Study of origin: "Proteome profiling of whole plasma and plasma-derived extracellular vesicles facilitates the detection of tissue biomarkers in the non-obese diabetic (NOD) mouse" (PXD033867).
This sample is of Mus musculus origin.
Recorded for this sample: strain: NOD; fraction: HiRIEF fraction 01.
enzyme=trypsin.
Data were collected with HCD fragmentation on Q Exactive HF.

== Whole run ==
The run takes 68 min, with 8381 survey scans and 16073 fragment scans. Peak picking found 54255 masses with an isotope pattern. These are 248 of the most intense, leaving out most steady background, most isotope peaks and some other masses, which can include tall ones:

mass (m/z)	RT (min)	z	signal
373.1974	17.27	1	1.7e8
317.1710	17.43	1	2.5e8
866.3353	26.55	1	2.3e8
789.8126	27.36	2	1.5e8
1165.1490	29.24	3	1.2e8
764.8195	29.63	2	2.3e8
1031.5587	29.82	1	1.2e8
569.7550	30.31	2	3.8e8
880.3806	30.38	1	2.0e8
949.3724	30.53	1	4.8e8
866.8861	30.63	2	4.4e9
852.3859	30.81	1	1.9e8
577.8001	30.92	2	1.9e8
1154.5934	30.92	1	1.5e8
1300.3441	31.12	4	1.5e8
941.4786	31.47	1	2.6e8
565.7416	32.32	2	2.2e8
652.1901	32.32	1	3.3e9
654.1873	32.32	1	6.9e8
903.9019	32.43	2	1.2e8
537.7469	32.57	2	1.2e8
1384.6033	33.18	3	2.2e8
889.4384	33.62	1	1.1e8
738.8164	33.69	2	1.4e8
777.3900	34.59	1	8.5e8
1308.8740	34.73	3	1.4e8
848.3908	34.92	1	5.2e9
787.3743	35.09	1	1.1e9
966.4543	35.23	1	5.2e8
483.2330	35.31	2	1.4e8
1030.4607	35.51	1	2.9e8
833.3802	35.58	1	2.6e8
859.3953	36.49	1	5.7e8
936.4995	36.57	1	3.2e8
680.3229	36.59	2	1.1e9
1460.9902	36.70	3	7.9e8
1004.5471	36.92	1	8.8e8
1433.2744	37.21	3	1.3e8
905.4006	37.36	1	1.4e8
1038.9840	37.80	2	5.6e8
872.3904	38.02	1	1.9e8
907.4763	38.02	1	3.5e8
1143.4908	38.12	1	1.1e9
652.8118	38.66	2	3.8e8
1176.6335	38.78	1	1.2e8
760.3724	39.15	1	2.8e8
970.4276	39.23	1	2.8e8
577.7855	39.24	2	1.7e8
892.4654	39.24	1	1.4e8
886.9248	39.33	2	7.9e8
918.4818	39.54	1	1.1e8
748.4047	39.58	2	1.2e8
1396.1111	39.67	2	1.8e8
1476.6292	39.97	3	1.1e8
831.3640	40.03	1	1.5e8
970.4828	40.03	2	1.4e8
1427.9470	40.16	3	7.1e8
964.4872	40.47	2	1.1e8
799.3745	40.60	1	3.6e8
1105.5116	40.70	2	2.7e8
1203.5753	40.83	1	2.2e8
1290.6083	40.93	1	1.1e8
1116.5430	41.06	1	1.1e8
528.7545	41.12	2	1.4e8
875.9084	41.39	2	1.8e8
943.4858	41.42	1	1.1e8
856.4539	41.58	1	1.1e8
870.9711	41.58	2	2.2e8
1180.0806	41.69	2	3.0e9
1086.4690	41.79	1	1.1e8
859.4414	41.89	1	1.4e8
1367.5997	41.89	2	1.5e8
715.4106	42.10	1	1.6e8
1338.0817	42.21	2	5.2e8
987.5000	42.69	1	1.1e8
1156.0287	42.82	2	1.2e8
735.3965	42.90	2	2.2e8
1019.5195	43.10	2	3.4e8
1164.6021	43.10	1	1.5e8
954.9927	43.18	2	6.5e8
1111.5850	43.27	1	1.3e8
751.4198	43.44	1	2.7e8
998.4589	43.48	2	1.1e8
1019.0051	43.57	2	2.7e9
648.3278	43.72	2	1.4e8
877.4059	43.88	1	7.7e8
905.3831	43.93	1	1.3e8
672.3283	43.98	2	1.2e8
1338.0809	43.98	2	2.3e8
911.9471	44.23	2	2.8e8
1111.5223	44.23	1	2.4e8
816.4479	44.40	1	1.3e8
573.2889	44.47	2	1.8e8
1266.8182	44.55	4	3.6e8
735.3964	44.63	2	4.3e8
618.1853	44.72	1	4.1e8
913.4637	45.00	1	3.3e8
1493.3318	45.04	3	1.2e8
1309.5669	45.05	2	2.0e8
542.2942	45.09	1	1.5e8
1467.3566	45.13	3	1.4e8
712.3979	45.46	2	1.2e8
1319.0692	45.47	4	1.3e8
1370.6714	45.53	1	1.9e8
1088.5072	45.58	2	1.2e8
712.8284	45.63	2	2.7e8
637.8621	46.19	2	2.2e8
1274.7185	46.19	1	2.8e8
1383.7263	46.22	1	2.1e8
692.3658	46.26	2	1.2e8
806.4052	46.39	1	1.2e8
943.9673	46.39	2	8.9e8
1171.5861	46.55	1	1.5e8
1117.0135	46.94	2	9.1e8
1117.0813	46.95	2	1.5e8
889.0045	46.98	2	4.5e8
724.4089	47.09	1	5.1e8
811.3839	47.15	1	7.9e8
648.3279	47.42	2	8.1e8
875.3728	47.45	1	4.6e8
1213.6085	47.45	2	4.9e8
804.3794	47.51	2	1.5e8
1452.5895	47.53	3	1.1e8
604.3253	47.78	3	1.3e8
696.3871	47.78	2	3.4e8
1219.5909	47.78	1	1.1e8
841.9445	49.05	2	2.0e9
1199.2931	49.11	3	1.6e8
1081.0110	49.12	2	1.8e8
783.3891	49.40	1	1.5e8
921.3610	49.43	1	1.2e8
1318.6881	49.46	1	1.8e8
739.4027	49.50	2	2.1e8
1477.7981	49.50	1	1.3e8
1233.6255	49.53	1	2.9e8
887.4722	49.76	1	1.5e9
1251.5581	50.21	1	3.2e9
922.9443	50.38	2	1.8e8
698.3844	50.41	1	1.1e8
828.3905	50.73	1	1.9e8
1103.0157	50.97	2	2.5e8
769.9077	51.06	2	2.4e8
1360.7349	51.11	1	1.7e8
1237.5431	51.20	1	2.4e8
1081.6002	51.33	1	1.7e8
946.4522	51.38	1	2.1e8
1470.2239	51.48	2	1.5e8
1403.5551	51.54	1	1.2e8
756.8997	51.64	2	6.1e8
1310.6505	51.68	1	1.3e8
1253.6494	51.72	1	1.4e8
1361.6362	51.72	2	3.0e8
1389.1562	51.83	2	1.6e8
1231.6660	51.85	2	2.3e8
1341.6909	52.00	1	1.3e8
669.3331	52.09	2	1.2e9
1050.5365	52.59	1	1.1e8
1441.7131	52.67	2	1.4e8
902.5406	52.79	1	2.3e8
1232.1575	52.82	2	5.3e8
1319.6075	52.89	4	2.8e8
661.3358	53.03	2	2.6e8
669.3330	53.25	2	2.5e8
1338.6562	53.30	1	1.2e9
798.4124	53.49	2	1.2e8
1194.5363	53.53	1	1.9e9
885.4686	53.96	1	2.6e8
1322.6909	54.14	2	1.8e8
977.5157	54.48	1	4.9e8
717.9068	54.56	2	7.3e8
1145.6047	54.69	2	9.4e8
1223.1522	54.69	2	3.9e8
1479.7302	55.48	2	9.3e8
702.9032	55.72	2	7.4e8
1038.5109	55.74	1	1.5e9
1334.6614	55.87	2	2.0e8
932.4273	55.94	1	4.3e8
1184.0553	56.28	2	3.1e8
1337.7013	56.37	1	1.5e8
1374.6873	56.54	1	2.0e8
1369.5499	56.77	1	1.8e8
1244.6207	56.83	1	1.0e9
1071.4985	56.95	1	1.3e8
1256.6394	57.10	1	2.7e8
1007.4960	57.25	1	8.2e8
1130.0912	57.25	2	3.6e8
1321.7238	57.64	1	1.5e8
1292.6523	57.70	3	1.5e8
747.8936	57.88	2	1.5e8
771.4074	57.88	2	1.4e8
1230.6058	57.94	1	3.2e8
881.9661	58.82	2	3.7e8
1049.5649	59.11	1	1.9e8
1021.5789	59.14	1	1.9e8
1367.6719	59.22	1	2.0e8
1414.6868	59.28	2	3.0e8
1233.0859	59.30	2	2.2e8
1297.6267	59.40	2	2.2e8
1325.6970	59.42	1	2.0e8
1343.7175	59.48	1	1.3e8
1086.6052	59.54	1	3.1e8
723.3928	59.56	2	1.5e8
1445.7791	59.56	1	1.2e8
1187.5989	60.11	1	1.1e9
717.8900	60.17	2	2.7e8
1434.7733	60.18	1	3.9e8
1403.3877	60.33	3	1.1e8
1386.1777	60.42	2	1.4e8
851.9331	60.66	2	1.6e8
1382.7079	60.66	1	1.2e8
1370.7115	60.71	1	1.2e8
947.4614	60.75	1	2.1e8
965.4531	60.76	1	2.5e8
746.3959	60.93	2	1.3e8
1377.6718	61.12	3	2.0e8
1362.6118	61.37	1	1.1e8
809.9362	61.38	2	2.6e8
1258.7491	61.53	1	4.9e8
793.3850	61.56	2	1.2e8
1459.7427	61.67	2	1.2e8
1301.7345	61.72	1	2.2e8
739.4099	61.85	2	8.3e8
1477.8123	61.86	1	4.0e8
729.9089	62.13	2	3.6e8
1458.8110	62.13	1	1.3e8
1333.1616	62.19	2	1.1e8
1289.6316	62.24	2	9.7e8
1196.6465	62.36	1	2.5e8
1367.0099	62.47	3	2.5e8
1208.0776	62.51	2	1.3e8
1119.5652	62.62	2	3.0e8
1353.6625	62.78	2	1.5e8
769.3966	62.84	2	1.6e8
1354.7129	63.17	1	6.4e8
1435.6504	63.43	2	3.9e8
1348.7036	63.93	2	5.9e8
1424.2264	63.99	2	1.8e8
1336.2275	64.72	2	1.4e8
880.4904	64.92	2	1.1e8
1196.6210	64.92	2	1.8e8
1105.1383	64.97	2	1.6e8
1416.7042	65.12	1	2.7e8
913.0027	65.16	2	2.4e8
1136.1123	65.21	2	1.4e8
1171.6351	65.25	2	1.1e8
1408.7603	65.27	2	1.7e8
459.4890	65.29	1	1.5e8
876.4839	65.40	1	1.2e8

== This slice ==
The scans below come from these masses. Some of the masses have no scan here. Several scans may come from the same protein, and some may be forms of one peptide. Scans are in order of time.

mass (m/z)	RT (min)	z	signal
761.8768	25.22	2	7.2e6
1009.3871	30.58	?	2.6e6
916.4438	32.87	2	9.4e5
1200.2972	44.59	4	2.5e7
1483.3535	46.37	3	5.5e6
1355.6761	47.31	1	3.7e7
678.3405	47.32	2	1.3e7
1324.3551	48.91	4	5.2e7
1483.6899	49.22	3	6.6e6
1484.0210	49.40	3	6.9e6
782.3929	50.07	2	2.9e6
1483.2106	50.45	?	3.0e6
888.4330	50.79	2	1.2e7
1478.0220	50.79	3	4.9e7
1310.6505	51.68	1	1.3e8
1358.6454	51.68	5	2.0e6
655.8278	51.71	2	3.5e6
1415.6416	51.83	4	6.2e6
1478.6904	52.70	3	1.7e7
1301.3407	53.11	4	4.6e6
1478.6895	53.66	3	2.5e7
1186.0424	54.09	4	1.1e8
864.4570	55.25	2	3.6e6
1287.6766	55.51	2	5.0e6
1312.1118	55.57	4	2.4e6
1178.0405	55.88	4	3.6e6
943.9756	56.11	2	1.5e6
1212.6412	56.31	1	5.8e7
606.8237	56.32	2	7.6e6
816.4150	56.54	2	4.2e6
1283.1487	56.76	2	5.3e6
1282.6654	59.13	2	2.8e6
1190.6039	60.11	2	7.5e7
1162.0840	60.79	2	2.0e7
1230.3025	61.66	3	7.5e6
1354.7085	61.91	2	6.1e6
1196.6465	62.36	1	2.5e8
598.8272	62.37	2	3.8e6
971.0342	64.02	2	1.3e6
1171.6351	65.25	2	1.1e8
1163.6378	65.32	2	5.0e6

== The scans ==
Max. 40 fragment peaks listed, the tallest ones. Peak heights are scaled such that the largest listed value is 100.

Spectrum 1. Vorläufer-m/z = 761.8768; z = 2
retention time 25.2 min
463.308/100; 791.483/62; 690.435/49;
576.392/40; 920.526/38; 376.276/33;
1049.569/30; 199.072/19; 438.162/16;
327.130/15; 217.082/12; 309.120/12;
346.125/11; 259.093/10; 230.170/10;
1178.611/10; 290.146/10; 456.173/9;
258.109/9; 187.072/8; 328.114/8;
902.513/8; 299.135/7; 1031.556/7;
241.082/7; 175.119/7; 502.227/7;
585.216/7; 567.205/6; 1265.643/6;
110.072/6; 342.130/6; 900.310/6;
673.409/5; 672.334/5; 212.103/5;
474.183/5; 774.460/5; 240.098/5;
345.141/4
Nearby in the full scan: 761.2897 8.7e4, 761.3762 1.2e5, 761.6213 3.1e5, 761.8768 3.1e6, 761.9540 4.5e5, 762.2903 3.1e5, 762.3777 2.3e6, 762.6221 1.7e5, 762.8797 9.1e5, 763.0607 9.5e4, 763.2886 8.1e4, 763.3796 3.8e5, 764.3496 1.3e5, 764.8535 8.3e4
Suggested sequence: EGASEEETNLSK(tmt), probability 99%
From: Carboxylesterase 1C (Ces1c, P23953)
Marked peaks: 187.072: b2 | 199.072: int SE-H2O | 217.082: int SE | 230.170: tag ion | 240.098: b3-H2O | 241.082: int EE-H2O | 258.109: b3 | 259.093: int EE | 327.130: b4-H2O | 328.114: int SEE-H2O | 345.141: b4 | 346.125: int SEE | 376.276: y1 | 456.173: b5-H2O | 463.308: y2 | 474.183: b5 | 576.392: y3 | 585.216: b6-H2O | 673.409: y4-NH3 | 690.435: y4 | 774.460: y5-NH3 | 791.483: y5 | 902.513: y6-H2O | 920.526: y6 | 1031.556: y7-H2O | 1049.569: y7 | 1178.611: y8 | 1265.643: y9

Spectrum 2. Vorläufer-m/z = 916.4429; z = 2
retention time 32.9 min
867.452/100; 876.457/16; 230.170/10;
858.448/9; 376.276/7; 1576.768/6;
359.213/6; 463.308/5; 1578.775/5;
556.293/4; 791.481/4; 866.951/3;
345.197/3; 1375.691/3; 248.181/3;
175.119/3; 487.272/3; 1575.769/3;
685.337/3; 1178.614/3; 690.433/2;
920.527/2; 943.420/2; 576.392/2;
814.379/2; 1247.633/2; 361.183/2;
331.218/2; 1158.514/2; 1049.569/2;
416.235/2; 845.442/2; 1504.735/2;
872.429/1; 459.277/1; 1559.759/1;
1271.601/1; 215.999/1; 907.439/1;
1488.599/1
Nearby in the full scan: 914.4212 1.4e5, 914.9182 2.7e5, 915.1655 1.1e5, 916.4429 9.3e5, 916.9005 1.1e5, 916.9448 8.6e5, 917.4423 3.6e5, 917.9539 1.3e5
Against scan 1, the neutral mass is about 309.13 Da heavier. Shared peaks include that scan's y1, y2, y3, y4, y5, y6, y7 and y8.
Suggested sequence: (tmt)-EGAS(ph)EEETNLSK(tmt), probability 99%
From: Carboxylesterase 1C (Ces1c, P23953)
Marked peaks: 230.170: tag ion | 331.218: a1 | 359.213: b1 | 376.276: y1 | 416.235: b2 | 459.277: a3 | 463.308: y2 | 487.272: b3 | 556.293: b4-H3PO4 | 576.392: y3 | 685.337: b5-H3PO4 | 690.433: y4 | 791.481: y5 | 814.379: b6-H3PO4 | 867.452: precursor-H3PO4(2+) | 907.439: precursor-H2O(2+) | 920.527: y6 | 943.420: b7-H3PO4 | 1049.569: y7 | 1158.514: b9-H3PO4 | 1178.614: y8 | 1247.633: y9-H3PO4 | 1271.601: b10-H3PO4 | 1375.691: y11-H3PO4

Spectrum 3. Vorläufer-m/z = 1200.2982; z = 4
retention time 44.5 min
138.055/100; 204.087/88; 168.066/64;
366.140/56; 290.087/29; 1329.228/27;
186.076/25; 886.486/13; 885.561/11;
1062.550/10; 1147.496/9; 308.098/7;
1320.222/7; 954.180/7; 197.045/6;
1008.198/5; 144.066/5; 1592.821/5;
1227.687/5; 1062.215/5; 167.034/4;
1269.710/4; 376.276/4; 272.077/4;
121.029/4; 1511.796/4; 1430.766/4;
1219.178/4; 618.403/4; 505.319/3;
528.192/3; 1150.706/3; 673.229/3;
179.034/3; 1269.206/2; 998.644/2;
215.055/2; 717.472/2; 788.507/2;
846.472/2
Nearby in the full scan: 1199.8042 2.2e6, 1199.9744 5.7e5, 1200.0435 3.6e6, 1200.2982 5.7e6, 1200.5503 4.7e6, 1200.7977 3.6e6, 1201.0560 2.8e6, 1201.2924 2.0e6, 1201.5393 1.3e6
Suggested sequence: unknown

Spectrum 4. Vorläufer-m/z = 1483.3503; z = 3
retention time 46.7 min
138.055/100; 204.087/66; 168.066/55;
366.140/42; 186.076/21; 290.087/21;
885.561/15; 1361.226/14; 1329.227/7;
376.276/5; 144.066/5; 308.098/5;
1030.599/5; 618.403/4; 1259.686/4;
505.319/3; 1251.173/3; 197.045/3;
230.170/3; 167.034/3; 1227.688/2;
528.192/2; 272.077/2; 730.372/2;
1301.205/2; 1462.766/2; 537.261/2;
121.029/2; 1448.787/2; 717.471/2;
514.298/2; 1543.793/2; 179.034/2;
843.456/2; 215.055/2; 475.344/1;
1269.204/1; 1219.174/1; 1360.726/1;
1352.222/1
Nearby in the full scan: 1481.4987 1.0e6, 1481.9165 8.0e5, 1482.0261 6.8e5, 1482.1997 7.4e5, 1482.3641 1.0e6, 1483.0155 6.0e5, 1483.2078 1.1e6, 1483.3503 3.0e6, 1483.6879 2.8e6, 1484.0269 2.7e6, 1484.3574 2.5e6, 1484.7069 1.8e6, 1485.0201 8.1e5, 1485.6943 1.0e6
Suggested sequence: unidentified

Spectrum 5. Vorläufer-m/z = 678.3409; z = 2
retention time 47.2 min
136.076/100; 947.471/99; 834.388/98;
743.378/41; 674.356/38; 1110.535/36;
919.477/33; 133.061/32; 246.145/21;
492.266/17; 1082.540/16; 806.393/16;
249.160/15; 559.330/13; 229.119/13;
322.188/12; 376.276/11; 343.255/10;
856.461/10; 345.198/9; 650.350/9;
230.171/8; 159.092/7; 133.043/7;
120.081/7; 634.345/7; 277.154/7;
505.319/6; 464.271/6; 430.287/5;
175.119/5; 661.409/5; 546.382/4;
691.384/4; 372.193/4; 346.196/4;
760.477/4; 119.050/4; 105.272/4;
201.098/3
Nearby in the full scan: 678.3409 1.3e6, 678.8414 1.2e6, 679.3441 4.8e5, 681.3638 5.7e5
Suggested sequence: (tmt)-ISEDC(cam)LYLN, probability 95%
From: Carboxylesterase 1C (Ces1c, P23953) (or a close relative)
Marked peaks: 133.043: imm(C(cam)) | 133.061: y1 | 136.076: imm(Y) | 229.119: y2-NH3 | 230.171: tag ion | 246.145: y2 | 249.160: int LY-CO | 277.154: int LY | 343.255: b1 | 430.287: b2 | 559.330: b3 | 674.356: b4 | 806.393: a5 | 834.388: b5 | 919.477: a6 | 947.471: b6 | 1082.540: a7 | 1110.535: b7

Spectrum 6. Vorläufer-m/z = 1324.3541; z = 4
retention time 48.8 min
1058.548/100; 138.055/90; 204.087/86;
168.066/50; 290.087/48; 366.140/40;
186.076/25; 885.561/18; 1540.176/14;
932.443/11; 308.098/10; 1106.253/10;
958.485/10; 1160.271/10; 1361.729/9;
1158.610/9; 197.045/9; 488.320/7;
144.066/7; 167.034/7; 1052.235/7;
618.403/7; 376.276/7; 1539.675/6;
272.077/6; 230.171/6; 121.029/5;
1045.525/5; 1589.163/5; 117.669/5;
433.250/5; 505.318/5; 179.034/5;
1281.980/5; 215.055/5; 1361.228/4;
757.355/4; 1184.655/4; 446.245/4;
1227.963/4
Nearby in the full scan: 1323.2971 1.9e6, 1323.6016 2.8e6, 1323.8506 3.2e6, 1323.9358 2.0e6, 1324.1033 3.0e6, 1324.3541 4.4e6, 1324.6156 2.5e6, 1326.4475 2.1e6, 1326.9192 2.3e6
Suggested sequence: unidentified

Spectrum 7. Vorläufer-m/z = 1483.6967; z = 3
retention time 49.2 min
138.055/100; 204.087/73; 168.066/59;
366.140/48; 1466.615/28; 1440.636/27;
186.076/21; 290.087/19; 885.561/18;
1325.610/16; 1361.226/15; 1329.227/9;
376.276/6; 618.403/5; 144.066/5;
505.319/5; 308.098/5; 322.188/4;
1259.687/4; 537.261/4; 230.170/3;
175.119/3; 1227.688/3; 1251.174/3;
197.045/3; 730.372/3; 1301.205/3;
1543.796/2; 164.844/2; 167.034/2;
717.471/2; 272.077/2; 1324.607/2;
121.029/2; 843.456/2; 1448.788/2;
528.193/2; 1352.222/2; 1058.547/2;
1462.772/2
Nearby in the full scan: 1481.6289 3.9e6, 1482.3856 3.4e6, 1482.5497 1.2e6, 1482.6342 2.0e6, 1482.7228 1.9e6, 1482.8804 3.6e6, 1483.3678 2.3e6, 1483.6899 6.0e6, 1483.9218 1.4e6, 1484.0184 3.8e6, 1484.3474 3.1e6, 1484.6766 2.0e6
Suggested sequence: no peptide assigned

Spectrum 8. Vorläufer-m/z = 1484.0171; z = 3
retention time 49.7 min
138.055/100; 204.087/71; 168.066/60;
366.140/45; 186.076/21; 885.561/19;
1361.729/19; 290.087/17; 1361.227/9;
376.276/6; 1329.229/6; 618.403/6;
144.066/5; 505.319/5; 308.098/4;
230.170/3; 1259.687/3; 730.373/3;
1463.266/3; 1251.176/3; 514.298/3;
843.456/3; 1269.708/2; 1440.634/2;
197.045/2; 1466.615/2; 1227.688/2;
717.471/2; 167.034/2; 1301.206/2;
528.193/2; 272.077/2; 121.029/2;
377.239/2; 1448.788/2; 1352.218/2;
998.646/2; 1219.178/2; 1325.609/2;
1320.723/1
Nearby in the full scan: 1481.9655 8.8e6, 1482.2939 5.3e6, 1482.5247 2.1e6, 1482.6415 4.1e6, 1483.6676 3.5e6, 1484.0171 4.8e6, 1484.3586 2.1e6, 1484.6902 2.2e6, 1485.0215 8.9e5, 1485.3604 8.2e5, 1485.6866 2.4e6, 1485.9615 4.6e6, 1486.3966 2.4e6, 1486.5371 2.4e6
Suggested sequence: unknown

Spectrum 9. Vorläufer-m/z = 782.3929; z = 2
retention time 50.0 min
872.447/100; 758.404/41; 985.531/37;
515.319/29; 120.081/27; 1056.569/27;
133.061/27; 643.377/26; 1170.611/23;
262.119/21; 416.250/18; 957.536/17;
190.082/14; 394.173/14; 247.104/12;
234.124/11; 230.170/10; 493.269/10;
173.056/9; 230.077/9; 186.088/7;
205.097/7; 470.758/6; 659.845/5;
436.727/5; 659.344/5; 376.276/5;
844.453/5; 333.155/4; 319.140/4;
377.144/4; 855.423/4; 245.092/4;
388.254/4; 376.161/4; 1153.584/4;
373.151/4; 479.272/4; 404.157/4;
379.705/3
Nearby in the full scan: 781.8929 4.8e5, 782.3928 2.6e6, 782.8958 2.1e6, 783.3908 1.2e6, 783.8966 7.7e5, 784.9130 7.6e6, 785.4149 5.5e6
Suggested sequence: (tmt)-WVQDNIANFGGN, probability 99%
From: Carboxylesterase 1C (Ces1c, P23953) (or a close relative)
Marked peaks: 120.081: imm(F) | 133.061: y1 | 173.056: y2-NH3 | 186.088: int AN | 190.082: y2 | 205.097: int FG | 230.077: y3-NH3 | 230.170: tag ion | 234.124: int NF-CO | 247.104: y3 | 262.119: int NF | 319.140: int NFG | 333.155: int ANF | 376.161: y4-H2O | 377.144: y4-NH3 | 388.254: a1 | 394.173: y4 | 416.250: b1 | 515.319: b2 | 643.377: b3 | 758.404: b4 | 844.453: a5 | 855.423: b5-NH3 | 872.447: b5 | 957.536: a6 | 985.531: b6 | 1056.569: b7 | 1153.584: b8-NH3 | 1170.611: b8

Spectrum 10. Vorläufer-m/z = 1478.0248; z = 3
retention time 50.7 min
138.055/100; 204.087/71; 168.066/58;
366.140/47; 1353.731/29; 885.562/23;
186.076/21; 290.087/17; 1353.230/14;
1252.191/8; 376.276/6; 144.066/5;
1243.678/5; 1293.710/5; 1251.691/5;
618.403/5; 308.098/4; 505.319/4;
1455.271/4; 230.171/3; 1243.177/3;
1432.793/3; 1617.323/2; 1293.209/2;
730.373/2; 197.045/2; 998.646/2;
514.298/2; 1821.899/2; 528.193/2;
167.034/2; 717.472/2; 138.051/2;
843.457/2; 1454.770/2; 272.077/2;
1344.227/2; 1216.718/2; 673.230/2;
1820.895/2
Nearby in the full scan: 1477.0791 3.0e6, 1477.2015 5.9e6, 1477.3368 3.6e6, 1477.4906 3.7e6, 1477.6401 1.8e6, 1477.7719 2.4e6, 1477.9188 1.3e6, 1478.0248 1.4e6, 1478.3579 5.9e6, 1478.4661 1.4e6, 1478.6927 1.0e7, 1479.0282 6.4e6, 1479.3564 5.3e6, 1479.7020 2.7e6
Suggested sequence: not identified

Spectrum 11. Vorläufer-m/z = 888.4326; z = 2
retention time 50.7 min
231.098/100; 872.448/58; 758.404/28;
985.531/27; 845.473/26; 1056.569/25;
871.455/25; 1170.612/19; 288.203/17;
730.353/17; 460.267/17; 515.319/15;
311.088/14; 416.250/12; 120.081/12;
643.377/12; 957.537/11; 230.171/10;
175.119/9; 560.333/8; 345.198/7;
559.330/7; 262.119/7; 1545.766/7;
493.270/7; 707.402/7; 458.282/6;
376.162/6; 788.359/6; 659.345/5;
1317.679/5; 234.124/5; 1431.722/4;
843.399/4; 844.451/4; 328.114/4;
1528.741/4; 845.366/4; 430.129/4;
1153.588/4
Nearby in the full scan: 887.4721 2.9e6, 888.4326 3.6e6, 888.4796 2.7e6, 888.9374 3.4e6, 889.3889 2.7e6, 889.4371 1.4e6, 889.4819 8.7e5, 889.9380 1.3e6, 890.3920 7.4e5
Compared with scan 9, this peptide measures about 212.08 Da heavier. The peaks in common include scan 9's b1, b2, b3, b4, b5, b6, b7 and b8.
Suggested sequence: (tmt)-WVQDNIANFGGNPD, probability 99%
From: Carboxylesterase 1C (Ces1c, P23953)
Marked peaks: 120.081: imm(F) | 230.171: tag ion | 231.098: y2 | 234.124: int NF-CO | 262.119: int NF | 328.114: y3-NH3 | 376.162: int NFGG | 416.250: b1 | 515.319: b2 | 643.377: b3 | 758.404: b4 | 844.451: a5 | 872.448: b5 | 957.537: a6 | 985.531: b6 | 1056.569: b7 | 1153.588: b8-NH3 | 1170.612: b8 | 1317.679: b9 | 1431.722: b11 | 1528.741: b12-NH3 | 1545.766: b12

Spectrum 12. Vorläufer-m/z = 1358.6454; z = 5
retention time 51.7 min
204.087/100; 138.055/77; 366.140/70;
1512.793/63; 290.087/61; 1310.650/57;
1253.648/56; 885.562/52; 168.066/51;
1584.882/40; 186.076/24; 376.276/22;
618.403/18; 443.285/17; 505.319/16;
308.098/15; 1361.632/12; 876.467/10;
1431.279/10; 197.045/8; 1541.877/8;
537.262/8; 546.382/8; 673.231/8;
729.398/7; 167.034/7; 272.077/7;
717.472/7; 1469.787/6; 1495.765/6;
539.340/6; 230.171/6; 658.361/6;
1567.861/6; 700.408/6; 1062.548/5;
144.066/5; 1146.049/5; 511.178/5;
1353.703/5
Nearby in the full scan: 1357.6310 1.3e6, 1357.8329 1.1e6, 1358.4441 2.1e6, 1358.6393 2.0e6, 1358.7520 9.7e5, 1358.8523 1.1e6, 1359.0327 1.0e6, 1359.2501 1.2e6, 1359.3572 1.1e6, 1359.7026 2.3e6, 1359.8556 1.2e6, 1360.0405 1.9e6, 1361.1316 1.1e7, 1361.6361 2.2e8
Suggested sequence: unidentified

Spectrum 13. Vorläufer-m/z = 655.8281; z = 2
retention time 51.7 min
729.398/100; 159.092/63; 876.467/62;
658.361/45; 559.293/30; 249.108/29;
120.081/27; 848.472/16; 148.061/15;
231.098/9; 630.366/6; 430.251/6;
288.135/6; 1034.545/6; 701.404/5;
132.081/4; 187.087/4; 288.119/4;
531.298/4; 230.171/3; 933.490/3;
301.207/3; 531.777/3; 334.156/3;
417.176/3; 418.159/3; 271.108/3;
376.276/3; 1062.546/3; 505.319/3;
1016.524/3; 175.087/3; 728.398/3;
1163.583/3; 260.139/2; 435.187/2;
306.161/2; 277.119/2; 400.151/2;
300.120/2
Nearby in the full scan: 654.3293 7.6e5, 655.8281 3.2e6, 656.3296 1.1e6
Suggested sequence: (tmt)-AEEVAFWTE, probability 99%
From: Carboxylesterase 1C (Ces1c, P23953)
Marked peaks: 120.081: imm(F) | 148.061: y1 | 159.092: imm(W) | 230.171: tag ion | 231.098: y2-H2O | 249.108: y2 | 260.139: int WT-CO | 288.135: int WT | 301.207: b1 | 306.161: int FW-CO | 334.156: int FW | 417.176: y3-H2O | 430.251: b2 | 435.187: y3 | 531.298: a3 | 559.293: b3 | 630.366: a4 | 658.361: b4 | 701.404: a5 | 729.398: b5 | 848.472: a6 | 876.467: b6 | 1034.545: a7 | 1062.546: b7 | 1163.583: b8

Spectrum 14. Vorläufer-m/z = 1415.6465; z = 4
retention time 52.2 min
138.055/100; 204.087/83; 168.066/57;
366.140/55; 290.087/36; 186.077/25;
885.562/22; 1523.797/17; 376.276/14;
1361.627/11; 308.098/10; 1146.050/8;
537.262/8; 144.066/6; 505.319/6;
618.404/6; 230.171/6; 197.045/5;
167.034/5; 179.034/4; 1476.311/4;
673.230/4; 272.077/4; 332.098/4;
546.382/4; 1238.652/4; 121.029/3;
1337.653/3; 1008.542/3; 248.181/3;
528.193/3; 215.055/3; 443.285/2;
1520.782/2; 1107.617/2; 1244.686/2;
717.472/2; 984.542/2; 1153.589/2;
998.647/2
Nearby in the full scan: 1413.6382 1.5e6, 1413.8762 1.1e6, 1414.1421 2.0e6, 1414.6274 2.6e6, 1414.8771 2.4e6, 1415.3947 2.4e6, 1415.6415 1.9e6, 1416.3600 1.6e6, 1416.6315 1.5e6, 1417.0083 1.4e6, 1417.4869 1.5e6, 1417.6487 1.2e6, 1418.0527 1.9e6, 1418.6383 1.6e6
Suggested sequence: none found

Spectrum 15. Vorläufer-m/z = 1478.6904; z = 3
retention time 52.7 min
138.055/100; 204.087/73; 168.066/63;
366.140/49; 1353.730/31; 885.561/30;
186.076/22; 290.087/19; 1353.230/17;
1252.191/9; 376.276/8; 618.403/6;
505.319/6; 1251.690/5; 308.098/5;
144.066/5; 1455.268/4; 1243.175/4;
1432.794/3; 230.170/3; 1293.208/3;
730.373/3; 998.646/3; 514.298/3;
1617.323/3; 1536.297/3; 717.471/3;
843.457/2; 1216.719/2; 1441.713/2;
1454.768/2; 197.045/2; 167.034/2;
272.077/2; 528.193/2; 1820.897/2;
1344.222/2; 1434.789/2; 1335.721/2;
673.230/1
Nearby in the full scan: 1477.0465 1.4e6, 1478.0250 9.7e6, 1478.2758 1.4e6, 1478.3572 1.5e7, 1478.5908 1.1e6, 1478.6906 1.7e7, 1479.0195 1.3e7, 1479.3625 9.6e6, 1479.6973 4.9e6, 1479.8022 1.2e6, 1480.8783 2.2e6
Suggested sequence: unknown

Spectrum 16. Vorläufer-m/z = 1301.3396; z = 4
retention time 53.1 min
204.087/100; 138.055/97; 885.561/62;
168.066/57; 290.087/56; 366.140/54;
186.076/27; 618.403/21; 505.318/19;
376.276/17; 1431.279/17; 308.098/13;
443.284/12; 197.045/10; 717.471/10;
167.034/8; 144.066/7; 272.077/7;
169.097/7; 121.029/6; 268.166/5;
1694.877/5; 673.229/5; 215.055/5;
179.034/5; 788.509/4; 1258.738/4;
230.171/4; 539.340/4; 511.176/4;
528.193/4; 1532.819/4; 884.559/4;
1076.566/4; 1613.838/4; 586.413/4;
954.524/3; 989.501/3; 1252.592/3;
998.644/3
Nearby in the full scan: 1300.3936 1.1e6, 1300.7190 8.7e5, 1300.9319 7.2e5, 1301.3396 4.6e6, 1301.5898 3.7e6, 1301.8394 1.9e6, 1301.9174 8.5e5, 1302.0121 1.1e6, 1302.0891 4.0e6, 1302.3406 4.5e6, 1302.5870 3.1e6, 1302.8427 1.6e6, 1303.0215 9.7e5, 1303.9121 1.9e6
Suggested sequence: no confident match

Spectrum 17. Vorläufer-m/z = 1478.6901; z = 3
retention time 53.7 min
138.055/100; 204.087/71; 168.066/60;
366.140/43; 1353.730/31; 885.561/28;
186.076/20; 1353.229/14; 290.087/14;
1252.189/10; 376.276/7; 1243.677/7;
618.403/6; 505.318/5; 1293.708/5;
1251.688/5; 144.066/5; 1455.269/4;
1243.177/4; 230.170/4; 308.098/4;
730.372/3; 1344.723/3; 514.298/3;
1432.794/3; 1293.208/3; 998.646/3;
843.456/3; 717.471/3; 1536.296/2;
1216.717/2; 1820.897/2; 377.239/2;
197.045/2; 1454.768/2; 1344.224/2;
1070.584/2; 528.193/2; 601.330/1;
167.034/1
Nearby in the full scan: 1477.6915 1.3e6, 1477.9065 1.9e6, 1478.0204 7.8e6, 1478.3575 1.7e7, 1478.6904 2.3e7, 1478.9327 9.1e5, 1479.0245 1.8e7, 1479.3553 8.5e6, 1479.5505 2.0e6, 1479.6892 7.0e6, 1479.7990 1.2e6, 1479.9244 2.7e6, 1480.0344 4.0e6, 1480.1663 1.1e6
Suggested sequence: none found

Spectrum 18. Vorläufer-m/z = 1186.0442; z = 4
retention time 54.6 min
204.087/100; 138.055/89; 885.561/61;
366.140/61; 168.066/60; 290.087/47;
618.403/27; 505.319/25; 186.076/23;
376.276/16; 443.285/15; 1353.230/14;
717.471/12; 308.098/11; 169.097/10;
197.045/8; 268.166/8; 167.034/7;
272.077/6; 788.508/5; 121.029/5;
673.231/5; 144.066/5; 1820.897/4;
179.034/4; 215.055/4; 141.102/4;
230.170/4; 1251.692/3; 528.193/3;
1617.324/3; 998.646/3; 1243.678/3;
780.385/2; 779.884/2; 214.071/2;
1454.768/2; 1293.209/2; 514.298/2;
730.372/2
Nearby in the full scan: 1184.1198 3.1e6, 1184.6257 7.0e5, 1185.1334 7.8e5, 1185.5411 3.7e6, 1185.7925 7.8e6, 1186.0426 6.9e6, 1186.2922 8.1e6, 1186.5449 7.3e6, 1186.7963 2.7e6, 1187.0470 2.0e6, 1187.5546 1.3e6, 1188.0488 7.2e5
Suggested sequence: not identified

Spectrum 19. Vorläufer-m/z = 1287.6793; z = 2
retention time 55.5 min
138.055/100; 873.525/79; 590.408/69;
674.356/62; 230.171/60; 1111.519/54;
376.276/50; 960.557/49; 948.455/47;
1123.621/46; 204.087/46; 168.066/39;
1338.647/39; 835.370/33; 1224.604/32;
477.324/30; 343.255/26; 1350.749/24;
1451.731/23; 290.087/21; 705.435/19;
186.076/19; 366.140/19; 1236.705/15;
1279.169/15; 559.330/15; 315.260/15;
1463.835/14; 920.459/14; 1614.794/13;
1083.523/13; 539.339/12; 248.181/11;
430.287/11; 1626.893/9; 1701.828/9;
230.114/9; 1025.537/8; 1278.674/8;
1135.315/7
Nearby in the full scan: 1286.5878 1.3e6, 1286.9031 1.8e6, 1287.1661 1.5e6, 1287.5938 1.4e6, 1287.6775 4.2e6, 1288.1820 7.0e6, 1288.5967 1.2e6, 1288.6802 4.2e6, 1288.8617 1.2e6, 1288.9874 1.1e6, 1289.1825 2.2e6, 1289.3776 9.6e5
Suggested sequence: no peptide assigned

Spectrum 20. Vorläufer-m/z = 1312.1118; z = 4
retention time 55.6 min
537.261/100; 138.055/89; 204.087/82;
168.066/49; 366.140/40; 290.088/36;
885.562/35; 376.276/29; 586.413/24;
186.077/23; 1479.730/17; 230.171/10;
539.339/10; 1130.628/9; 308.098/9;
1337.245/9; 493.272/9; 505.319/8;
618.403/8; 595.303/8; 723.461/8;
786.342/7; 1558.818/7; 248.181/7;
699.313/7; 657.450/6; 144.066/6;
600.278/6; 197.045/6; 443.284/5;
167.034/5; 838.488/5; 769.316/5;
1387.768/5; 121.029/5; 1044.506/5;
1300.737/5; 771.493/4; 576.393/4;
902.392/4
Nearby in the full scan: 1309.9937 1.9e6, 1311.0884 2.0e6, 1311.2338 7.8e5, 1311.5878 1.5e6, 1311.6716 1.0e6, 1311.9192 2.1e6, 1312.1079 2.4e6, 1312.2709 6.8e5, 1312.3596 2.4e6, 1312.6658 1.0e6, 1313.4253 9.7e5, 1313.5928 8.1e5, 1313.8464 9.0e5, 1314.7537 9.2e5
Suggested sequence: no peptide assigned

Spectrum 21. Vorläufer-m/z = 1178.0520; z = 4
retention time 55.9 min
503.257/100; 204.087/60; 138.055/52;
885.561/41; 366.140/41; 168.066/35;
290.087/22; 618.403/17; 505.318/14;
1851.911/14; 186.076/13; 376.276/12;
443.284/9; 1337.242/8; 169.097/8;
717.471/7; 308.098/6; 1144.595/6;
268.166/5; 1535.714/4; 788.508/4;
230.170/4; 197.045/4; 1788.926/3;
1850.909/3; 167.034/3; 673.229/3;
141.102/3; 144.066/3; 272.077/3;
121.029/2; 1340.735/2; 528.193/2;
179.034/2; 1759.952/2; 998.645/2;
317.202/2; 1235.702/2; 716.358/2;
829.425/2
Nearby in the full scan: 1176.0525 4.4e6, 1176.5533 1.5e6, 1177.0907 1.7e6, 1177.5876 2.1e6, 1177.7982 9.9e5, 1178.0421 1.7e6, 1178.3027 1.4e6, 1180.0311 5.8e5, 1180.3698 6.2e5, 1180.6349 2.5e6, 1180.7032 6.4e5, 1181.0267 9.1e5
Suggested sequence: (tmt)-FHSDLN(HexNAc4Hex5NeuGc2)ISESLIPAVIEK(tmt) at M+2, probability 90%
From: a variant or close relative of Carboxylesterase 1C (Ces1c, P23953)
Marked peaks: 138.055: oxonium HexNAc fragment | 141.102: int PA-CO | 144.066: oxonium HexNAc fragment | 168.066: oxonium HexNAc-2H2O | 169.097: int PA | 186.076: oxonium HexNAc-H2O | 204.087: oxonium HexNAc | 230.170: tag ion | 268.166: int PAV | 290.087: oxonium NeuGc-H2O | 308.098: oxonium NeuGc | 366.140: oxonium HexHexNAc | 376.276: y1 | 443.284: y6(2+) | 505.318: y2 | 528.193: oxonium Hex2HexNAc | 618.403: y3 | 716.358: b4 | 717.471: y4 | 788.508: y5 | 885.561: y6 | 998.645: y7 | 1235.702: Y0(2+) | 1337.242: Y1(2+)

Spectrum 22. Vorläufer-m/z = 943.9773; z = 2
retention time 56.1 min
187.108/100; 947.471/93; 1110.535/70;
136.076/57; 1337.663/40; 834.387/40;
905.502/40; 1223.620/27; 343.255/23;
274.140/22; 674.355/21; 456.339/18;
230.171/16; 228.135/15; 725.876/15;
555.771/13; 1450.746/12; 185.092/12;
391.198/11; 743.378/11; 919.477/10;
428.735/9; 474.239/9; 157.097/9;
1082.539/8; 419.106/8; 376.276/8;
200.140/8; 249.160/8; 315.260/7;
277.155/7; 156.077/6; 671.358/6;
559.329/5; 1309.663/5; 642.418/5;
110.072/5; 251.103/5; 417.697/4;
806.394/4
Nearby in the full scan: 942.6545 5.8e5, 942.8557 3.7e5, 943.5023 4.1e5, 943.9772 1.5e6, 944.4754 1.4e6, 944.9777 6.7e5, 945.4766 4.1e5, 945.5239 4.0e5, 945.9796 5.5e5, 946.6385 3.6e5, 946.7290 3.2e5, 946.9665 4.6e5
Compared with scan 5, the neutral mass is about 531.27 Da heavier. Recurring here: that scan's b1, b3, b4, b5, b6 and b7.
Suggested sequence: (tmt)-ISEDC(cam)LYLNIYSPA, probability 99%
From: Carboxylesterase 1C (Ces1c, P23953)
Marked peaks: 136.076: imm(Y) | 157.097: int SP-CO | 185.092: int SP | 187.108: y2 | 200.140: int LN-CO | 228.135: int LN | 230.171: tag ion | 249.160: int LY-CO | 251.103: int YS | 274.140: y3 | 277.155: int LY | 315.260: a1 | 343.255: b1 | 391.198: int YLN | 559.329: b3 | 674.355: b4 | 806.394: a5 | 834.387: b5 | 919.477: a6 | 947.471: b6 | 1082.539: a7 | 1110.535: b7 | 1223.620: b8 | 1309.663: a9 | 1337.663: b9 | 1450.746: b10

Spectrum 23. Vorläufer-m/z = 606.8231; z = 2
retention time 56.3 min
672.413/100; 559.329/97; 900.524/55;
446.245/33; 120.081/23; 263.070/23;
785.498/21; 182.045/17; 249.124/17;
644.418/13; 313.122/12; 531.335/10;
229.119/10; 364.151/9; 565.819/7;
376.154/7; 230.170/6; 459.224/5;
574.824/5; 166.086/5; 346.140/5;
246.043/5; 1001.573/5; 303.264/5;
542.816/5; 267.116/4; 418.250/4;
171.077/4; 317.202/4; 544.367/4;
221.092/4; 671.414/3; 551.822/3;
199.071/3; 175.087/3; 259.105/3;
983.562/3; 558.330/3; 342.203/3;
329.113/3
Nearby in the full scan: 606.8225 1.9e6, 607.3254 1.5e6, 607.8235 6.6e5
Suggested sequence: (tmt)-SELILDM(ox)F, probability 99%
From: Carboxylesterase 1C (Ces1c, P23953)
Marked peaks: 120.081: imm(F) | 166.086: y1 | 229.119: int LD | 230.170: tag ion | 249.124: y2-CH4SO | 263.070: int DM(ox) | 313.122: y2 | 317.202: b1 | 342.203: int ILD | 364.151: y3-CH4SO | 376.154: int LDM(ox) | 418.250: a2 | 446.245: b2 | 531.335: a3 | 559.329: b3 | 574.824: precursor-CH4SO(2+) | 644.418: a4 | 672.413: b4 | 785.498: b5 | 900.524: b6 | 983.562: b7-CH4SO

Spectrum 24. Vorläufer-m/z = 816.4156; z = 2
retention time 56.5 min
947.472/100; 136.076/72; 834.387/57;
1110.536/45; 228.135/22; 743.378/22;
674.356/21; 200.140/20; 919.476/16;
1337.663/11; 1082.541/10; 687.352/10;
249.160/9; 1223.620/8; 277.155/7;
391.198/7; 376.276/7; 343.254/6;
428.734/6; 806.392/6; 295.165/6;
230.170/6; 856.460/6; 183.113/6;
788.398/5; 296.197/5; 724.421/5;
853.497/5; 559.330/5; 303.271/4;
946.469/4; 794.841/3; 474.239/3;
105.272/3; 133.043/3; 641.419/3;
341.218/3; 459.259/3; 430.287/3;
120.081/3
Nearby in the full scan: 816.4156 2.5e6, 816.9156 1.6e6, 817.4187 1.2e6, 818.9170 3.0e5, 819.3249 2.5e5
Against scan 22, the neutral mass is about 255.12 Da lighter. Shared peaks include that scan's b1, b3, b4, b5, b6, b7, b8 and b9.
Suggested sequence: (tmt)-ISEDC(cam)LYLNIY, probability 99%
From: Carboxylesterase 1C (Ces1c, P23953)
Marked peaks: 133.043: imm(C(cam)) | 136.076: imm(Y) | 200.140: int LN-CO | 228.135: int LN | 230.170: tag ion | 277.155: y2-H2O | 295.165: y2 | 341.218: int LNI | 343.254: b1 | 391.198: y3-H2O | 430.287: b2 | 559.330: b3 | 674.356: b4 | 806.392: a5 | 834.387: b5 | 919.476: a6 | 947.472: b6 | 1082.541: a7 | 1110.536: b7 | 1223.620: b8 | 1337.663: b9

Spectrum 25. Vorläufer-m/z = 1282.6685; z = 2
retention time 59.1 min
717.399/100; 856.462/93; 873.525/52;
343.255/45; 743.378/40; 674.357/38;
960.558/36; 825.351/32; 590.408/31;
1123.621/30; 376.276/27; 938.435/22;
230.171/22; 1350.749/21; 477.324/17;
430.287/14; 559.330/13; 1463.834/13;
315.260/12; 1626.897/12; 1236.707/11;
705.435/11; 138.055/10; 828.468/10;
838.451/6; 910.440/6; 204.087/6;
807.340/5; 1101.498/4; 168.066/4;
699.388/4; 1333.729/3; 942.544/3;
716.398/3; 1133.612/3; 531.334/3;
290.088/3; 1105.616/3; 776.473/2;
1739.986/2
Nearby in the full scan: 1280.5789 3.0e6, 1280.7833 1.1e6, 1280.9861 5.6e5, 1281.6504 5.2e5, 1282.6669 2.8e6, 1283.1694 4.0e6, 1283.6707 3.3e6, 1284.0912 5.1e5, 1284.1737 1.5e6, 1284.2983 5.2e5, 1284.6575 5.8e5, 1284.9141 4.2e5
Compared with scan 22, this peptide measures about 677.38 Da heavier. Shared peaks include that scan's b1, b3 and b4.
Suggested sequence: (tmt)-ISEDC(triox)LYLNIYSPADLTK(tmt), probability 90%
From: Carboxylesterase 1C (Ces1c, P23953)
Marked peaks: 230.171: tag ion | 315.260: a1 | 343.255: b1 | 376.276: y1 | 430.287: b2 | 477.324: y2 | 531.334: a3 | 559.330: b3 | 590.408: y3 | 674.357: b4 | 705.435: y4 | 776.473: y5 | 807.340: b5-H2O | 825.351: b5 | 873.525: y6 | 910.440: a6 | 938.435: b6 | 942.544: y7-H2O | 960.558: y7 | 1101.498: b7 | 1105.616: y8-H2O | 1123.621: y8 | 1236.707: y9 | 1333.729: y10-NH3 | 1350.749: y10 | 1463.834: y11 | 1626.897: y12 | 1739.986: y13

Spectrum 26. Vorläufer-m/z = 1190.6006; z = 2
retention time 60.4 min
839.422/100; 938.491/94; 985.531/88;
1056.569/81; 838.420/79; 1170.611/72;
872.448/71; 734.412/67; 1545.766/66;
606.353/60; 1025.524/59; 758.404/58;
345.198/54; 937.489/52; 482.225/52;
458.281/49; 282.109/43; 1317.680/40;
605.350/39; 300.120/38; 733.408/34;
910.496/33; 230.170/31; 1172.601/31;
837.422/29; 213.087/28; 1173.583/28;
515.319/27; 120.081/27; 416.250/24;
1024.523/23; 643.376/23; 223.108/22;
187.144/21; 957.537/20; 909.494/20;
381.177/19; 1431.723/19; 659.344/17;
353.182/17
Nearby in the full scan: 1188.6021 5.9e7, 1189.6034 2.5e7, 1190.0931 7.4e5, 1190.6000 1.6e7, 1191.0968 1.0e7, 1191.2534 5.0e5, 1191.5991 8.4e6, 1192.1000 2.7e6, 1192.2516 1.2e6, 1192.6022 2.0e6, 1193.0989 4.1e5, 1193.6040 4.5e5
Compared with scan 11, the neutral mass is about 604.34 Da heavier. Shared peaks include that scan's b4, b5, b6, b7, b8, b9, b11 and b12.
Suggested sequence: (tmt)-WVQDNIANFGGNPDSVTIFG, probability 90%
From: Carboxylesterase 1C (Ces1c, P23953)
Marked peaks: 120.081: imm(F) | 223.108: y2 | 230.170: tag ion | 282.109: int PDS-H2O | 300.120: int PDS | 416.250: b1 | 515.319: b2 | 643.376: b3 | 758.404: b4 | 872.448: b5 | 957.537: a6 | 985.531: b6 | 1056.569: b7 | 1170.611: b8 | 1317.680: b9 | 1431.723: b11 | 1545.766: b12

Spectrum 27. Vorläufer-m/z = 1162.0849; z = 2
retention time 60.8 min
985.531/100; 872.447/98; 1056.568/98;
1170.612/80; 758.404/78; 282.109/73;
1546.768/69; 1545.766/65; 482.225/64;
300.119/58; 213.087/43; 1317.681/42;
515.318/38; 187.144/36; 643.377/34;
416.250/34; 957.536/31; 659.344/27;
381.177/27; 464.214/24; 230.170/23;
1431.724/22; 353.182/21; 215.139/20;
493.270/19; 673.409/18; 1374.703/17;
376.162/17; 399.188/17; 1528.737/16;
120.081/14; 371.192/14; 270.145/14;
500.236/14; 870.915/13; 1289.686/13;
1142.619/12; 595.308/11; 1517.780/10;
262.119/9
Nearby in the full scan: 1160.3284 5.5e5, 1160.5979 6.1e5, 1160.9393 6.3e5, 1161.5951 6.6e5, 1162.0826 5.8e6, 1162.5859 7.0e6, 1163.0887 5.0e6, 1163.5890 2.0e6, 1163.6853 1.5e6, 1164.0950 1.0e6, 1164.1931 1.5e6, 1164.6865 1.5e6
Relative to scan 26, this peptide measures about 57.03 Da lighter. The peaks in common include scan 26's b4, b5, b6, b7, b8, b9, b11 and b12.
Suggested sequence: (tmt)-WVQDNIANFGGNPDSVTIF, probability 99%
From: Carboxylesterase 1C (Ces1c, P23953)
Marked peaks: 120.081: imm(F) | 187.144: int TI-CO | 213.087: int PD | 215.139: int TI | 230.170: tag ion | 262.119: int NF | 282.109: int PDS-H2O | 300.119: int PDS | 376.162: int NFGG | 399.188: int PDSV | 416.250: b1 | 500.236: int PDSVT | 515.318: b2 | 643.377: b3 | 758.404: b4 | 872.447: b5 | 957.536: a6 | 985.531: b6 | 1056.568: b7 | 1142.619: a8 | 1170.612: b8 | 1289.686: a9 | 1317.681: b9 | 1374.703: b10 | 1431.724: b11 | 1517.780: a12 | 1528.737: b12-NH3 | 1545.766: b12 | 1546.768: b12 isotope

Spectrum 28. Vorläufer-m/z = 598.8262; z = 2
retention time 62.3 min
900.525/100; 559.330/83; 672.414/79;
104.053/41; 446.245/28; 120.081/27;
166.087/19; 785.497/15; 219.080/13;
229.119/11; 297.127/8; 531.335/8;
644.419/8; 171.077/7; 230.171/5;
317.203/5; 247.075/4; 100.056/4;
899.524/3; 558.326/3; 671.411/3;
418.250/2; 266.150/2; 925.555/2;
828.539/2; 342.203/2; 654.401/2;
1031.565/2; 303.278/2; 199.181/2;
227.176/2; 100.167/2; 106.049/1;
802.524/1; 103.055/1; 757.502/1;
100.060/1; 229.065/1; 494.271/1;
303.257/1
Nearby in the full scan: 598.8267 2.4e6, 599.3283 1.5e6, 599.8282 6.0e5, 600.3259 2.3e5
Against scan 23, the neutral mass is about 15.99 Da lighter. Shared peaks include that scan's b1, b2, b3, b4, b5, b6 and y1. Moved by the same mass: that scan's y2 to 297.127.
Suggested sequence: (tmt)-SELILDMF, probability 99%
From: Carboxylesterase 1C (Ces1c, P23953)
Marked peaks: 104.053: imm(M) | 120.081: imm(F) | 166.087: y1 | 199.181: int LI-CO | 219.080: int DM-CO | 227.176: int LI | 229.119: int LD | 230.171: tag ion | 247.075: int DM | 297.127: y2 | 317.203: b1 | 342.203: int ILD | 418.250: a2 | 446.245: b2 | 531.335: a3 | 559.330: b3 | 644.419: a4 | 654.401: b4-H2O | 672.414: b4 | 757.502: a5 | 785.497: b5 | 900.525: b6 | 1031.565: b7

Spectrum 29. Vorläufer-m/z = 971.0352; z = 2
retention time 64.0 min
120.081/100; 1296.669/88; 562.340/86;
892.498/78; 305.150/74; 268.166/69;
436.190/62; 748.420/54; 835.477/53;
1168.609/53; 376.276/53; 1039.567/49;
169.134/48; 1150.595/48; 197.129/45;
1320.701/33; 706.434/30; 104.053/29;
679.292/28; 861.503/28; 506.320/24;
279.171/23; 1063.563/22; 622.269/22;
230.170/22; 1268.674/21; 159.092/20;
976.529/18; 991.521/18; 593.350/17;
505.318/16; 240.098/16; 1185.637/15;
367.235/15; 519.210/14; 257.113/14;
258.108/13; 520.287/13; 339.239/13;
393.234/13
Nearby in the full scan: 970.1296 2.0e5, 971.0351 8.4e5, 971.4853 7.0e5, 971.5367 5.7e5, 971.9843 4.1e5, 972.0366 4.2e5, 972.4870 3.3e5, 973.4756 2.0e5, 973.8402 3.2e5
Suggested sequence: (tmt)-YISLEGFEQPVAVFL, probability 99%
From: Carboxylesterase 1C (Ces1c, P23953)
Marked peaks: 120.081: imm(F) | 230.170: tag ion | 268.166: int PVA | 279.171: y2 | 367.235: int PVAV | 393.234: b1 | 506.320: b2 | 593.350: b3 | 706.434: b4 | 835.477: b5 | 892.498: b6 | 1039.567: b7 | 1150.595: b8-H2O | 1168.609: b8 | 1268.674: a9 | 1296.669: b9

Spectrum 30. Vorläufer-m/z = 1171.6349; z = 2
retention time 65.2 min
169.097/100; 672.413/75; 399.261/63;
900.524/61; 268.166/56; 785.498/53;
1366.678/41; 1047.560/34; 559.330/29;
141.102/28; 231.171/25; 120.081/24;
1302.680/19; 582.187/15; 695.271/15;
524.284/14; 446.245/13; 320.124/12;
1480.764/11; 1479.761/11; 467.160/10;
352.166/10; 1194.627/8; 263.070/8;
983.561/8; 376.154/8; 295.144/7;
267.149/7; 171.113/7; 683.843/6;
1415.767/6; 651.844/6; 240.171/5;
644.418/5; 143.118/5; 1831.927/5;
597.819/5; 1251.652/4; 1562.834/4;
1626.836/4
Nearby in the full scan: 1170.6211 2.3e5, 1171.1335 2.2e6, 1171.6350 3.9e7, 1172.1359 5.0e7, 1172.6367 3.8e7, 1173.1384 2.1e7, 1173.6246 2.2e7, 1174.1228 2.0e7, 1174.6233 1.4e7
Relative to scan 23, the neutral mass is about 1129.62 Da heavier. Recurring here: that scan's b2, b3, b4, b5 and b6.
Suggested sequence: (tmt)-SELILDM(ox)FGDIFFGIPAVL, probability 99%
From: Carboxylesterase 1C (Ces1c, P23953)
Marked peaks: 120.081: imm(F) | 141.102: int PA-CO | 143.118: int GI-CO | 169.097: int PA | 171.113: int GI | 231.171: y2 | 263.070: int DM(ox) | 267.149: int FF-CO | 268.166: int GIP | 295.144: int FF | 320.124: int FGD | 352.166: int FFG | 376.154: int LDM(ox) | 399.261: y4 | 446.245: b2 | 467.160: int DM(ox)FG | 559.330: b3 | 644.418: a4 | 672.413: b4 | 785.498: b5 | 900.524: b6 | 983.561: b7-CH4SO | 1047.560: b7 | 1194.627: b8 | 1251.652: b9 | 1302.680: b10-CH4SO | 1366.678: b10 | 1415.767: b11-CH4SO | 1479.761: b11 | 1480.764: b11 isotope | 1562.834: b12-CH4SO | 1626.836: b12

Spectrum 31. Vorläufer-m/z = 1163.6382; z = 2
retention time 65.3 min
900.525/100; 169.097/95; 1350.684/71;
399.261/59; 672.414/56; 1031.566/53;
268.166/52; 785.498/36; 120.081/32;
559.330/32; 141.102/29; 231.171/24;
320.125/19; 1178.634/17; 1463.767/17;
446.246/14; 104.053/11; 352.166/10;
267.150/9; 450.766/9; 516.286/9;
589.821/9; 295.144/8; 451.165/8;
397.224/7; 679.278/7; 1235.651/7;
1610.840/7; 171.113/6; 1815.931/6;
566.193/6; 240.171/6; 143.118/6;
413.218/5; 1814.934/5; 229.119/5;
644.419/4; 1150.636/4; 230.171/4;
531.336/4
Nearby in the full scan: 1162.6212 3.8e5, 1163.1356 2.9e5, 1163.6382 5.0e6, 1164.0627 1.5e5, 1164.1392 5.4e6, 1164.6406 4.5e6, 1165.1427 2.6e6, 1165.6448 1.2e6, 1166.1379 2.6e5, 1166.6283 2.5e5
Relative to scan 30, this peptide measures about 15.99 Da lighter. The peaks in common include scan 30's b2, b3, b4, b5, b6, y2 and y4. Moved by the same mass: scan 30's b7 to 1031.566, b8 to 1178.634, b9 to 1235.651, b10 to 1350.684, b11 to 1463.767.
Suggested sequence: (tmt)-SELILDMFGDIFFGIPAVL, probability 99%
From: Carboxylesterase 1C (Ces1c, P23953)
Marked peaks: 104.053: imm(M) | 120.081: imm(F) | 141.102: int PA-CO | 143.118: int GI-CO | 169.097: int PA | 171.113: int GI | 229.119: int LD | 230.171: tag ion | 231.171: y2 | 267.150: int FF-CO | 268.166: int GIP | 295.144: int FF | 320.125: int FGD | 352.166: int FFG | 399.261: y4 | 446.246: b2 | 451.165: int DMFG | 531.336: a3 | 559.330: b3 | 644.419: a4 | 672.414: b4 | 785.498: b5 | 900.525: b6 | 1031.566: b7 | 1150.636: a8 | 1178.634: b8 | 1235.651: b9 | 1350.684: b10 | 1463.767: b11 | 1610.840: b12 | 1814.934: b14 | 1815.931: b14 isotope

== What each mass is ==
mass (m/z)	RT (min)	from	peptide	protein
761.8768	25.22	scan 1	EGASEEETNLSK(tmt)	Ces1c
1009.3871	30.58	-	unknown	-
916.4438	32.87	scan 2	(tmt)-EGAS(ph)EEETNLSK(tmt)	Ces1c
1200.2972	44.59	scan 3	unknown	-
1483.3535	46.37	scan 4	unknown	-
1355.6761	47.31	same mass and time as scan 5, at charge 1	(tmt)-ISEDC(cam)LYLN	Ces1c (or a close relative)
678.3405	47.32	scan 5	(tmt)-ISEDC(cam)LYLN	Ces1c (or a close relative)
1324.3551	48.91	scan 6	unknown	-
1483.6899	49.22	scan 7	unknown	-
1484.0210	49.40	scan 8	unknown	-
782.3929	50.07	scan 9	(tmt)-WVQDNIANFGGN	Ces1c (or a close relative)
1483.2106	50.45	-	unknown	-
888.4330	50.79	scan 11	(tmt)-WVQDNIANFGGNPD	Ces1c
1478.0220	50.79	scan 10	unknown	-
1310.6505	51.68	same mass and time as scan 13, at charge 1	(tmt)-AEEVAFWTE	Ces1c
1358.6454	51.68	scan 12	unknown	-
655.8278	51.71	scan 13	(tmt)-AEEVAFWTE	Ces1c
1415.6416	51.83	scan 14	unknown	-
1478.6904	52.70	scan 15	unknown	-
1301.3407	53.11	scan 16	unknown	-
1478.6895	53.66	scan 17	unknown	-
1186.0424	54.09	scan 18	unknown	-
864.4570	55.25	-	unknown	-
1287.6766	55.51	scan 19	unknown	-
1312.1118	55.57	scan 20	unknown	-
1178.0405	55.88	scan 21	(tmt)-FHSDLN(HexNAc4Hex5NeuGc2)ISESLIPAVIEK(tmt) at M+2	a variant or close relative of Ces1c
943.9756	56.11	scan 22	(tmt)-ISEDC(cam)LYLNIYSPA	Ces1c
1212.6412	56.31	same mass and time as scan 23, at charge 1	(tmt)-SELILDM(ox)F	Ces1c
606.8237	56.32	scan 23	(tmt)-SELILDM(ox)F	Ces1c
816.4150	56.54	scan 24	(tmt)-ISEDC(cam)LYLNIY	Ces1c
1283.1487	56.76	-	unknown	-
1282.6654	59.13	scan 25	(tmt)-ISEDC(triox)LYLNIYSPADLTK(tmt)	Ces1c
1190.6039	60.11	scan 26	(tmt)-WVQDNIANFGGNPDSVTIFG	Ces1c
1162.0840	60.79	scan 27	(tmt)-WVQDNIANFGGNPDSVTIF	Ces1c
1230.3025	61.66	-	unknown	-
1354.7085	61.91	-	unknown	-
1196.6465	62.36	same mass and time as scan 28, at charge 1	(tmt)-SELILDMF	Ces1c
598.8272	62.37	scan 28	(tmt)-SELILDMF	Ces1c
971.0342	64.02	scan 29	(tmt)-YISLEGFEQPVAVFL	Ces1c
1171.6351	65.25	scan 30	(tmt)-SELILDM(ox)FGDIFFGIPAVL	Ces1c
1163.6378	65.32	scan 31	(tmt)-SELILDMFGDIFFGIPAVL	Ces1c

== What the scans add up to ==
- Scans 1, 2, 5, 9, 11, 13, 21, 22, 23, 24, 25, 26, 27, 28, 29, 30 and 31: 14 peptides of Carboxylesterase 1C (Ces1c, P23953) or of its close relatives.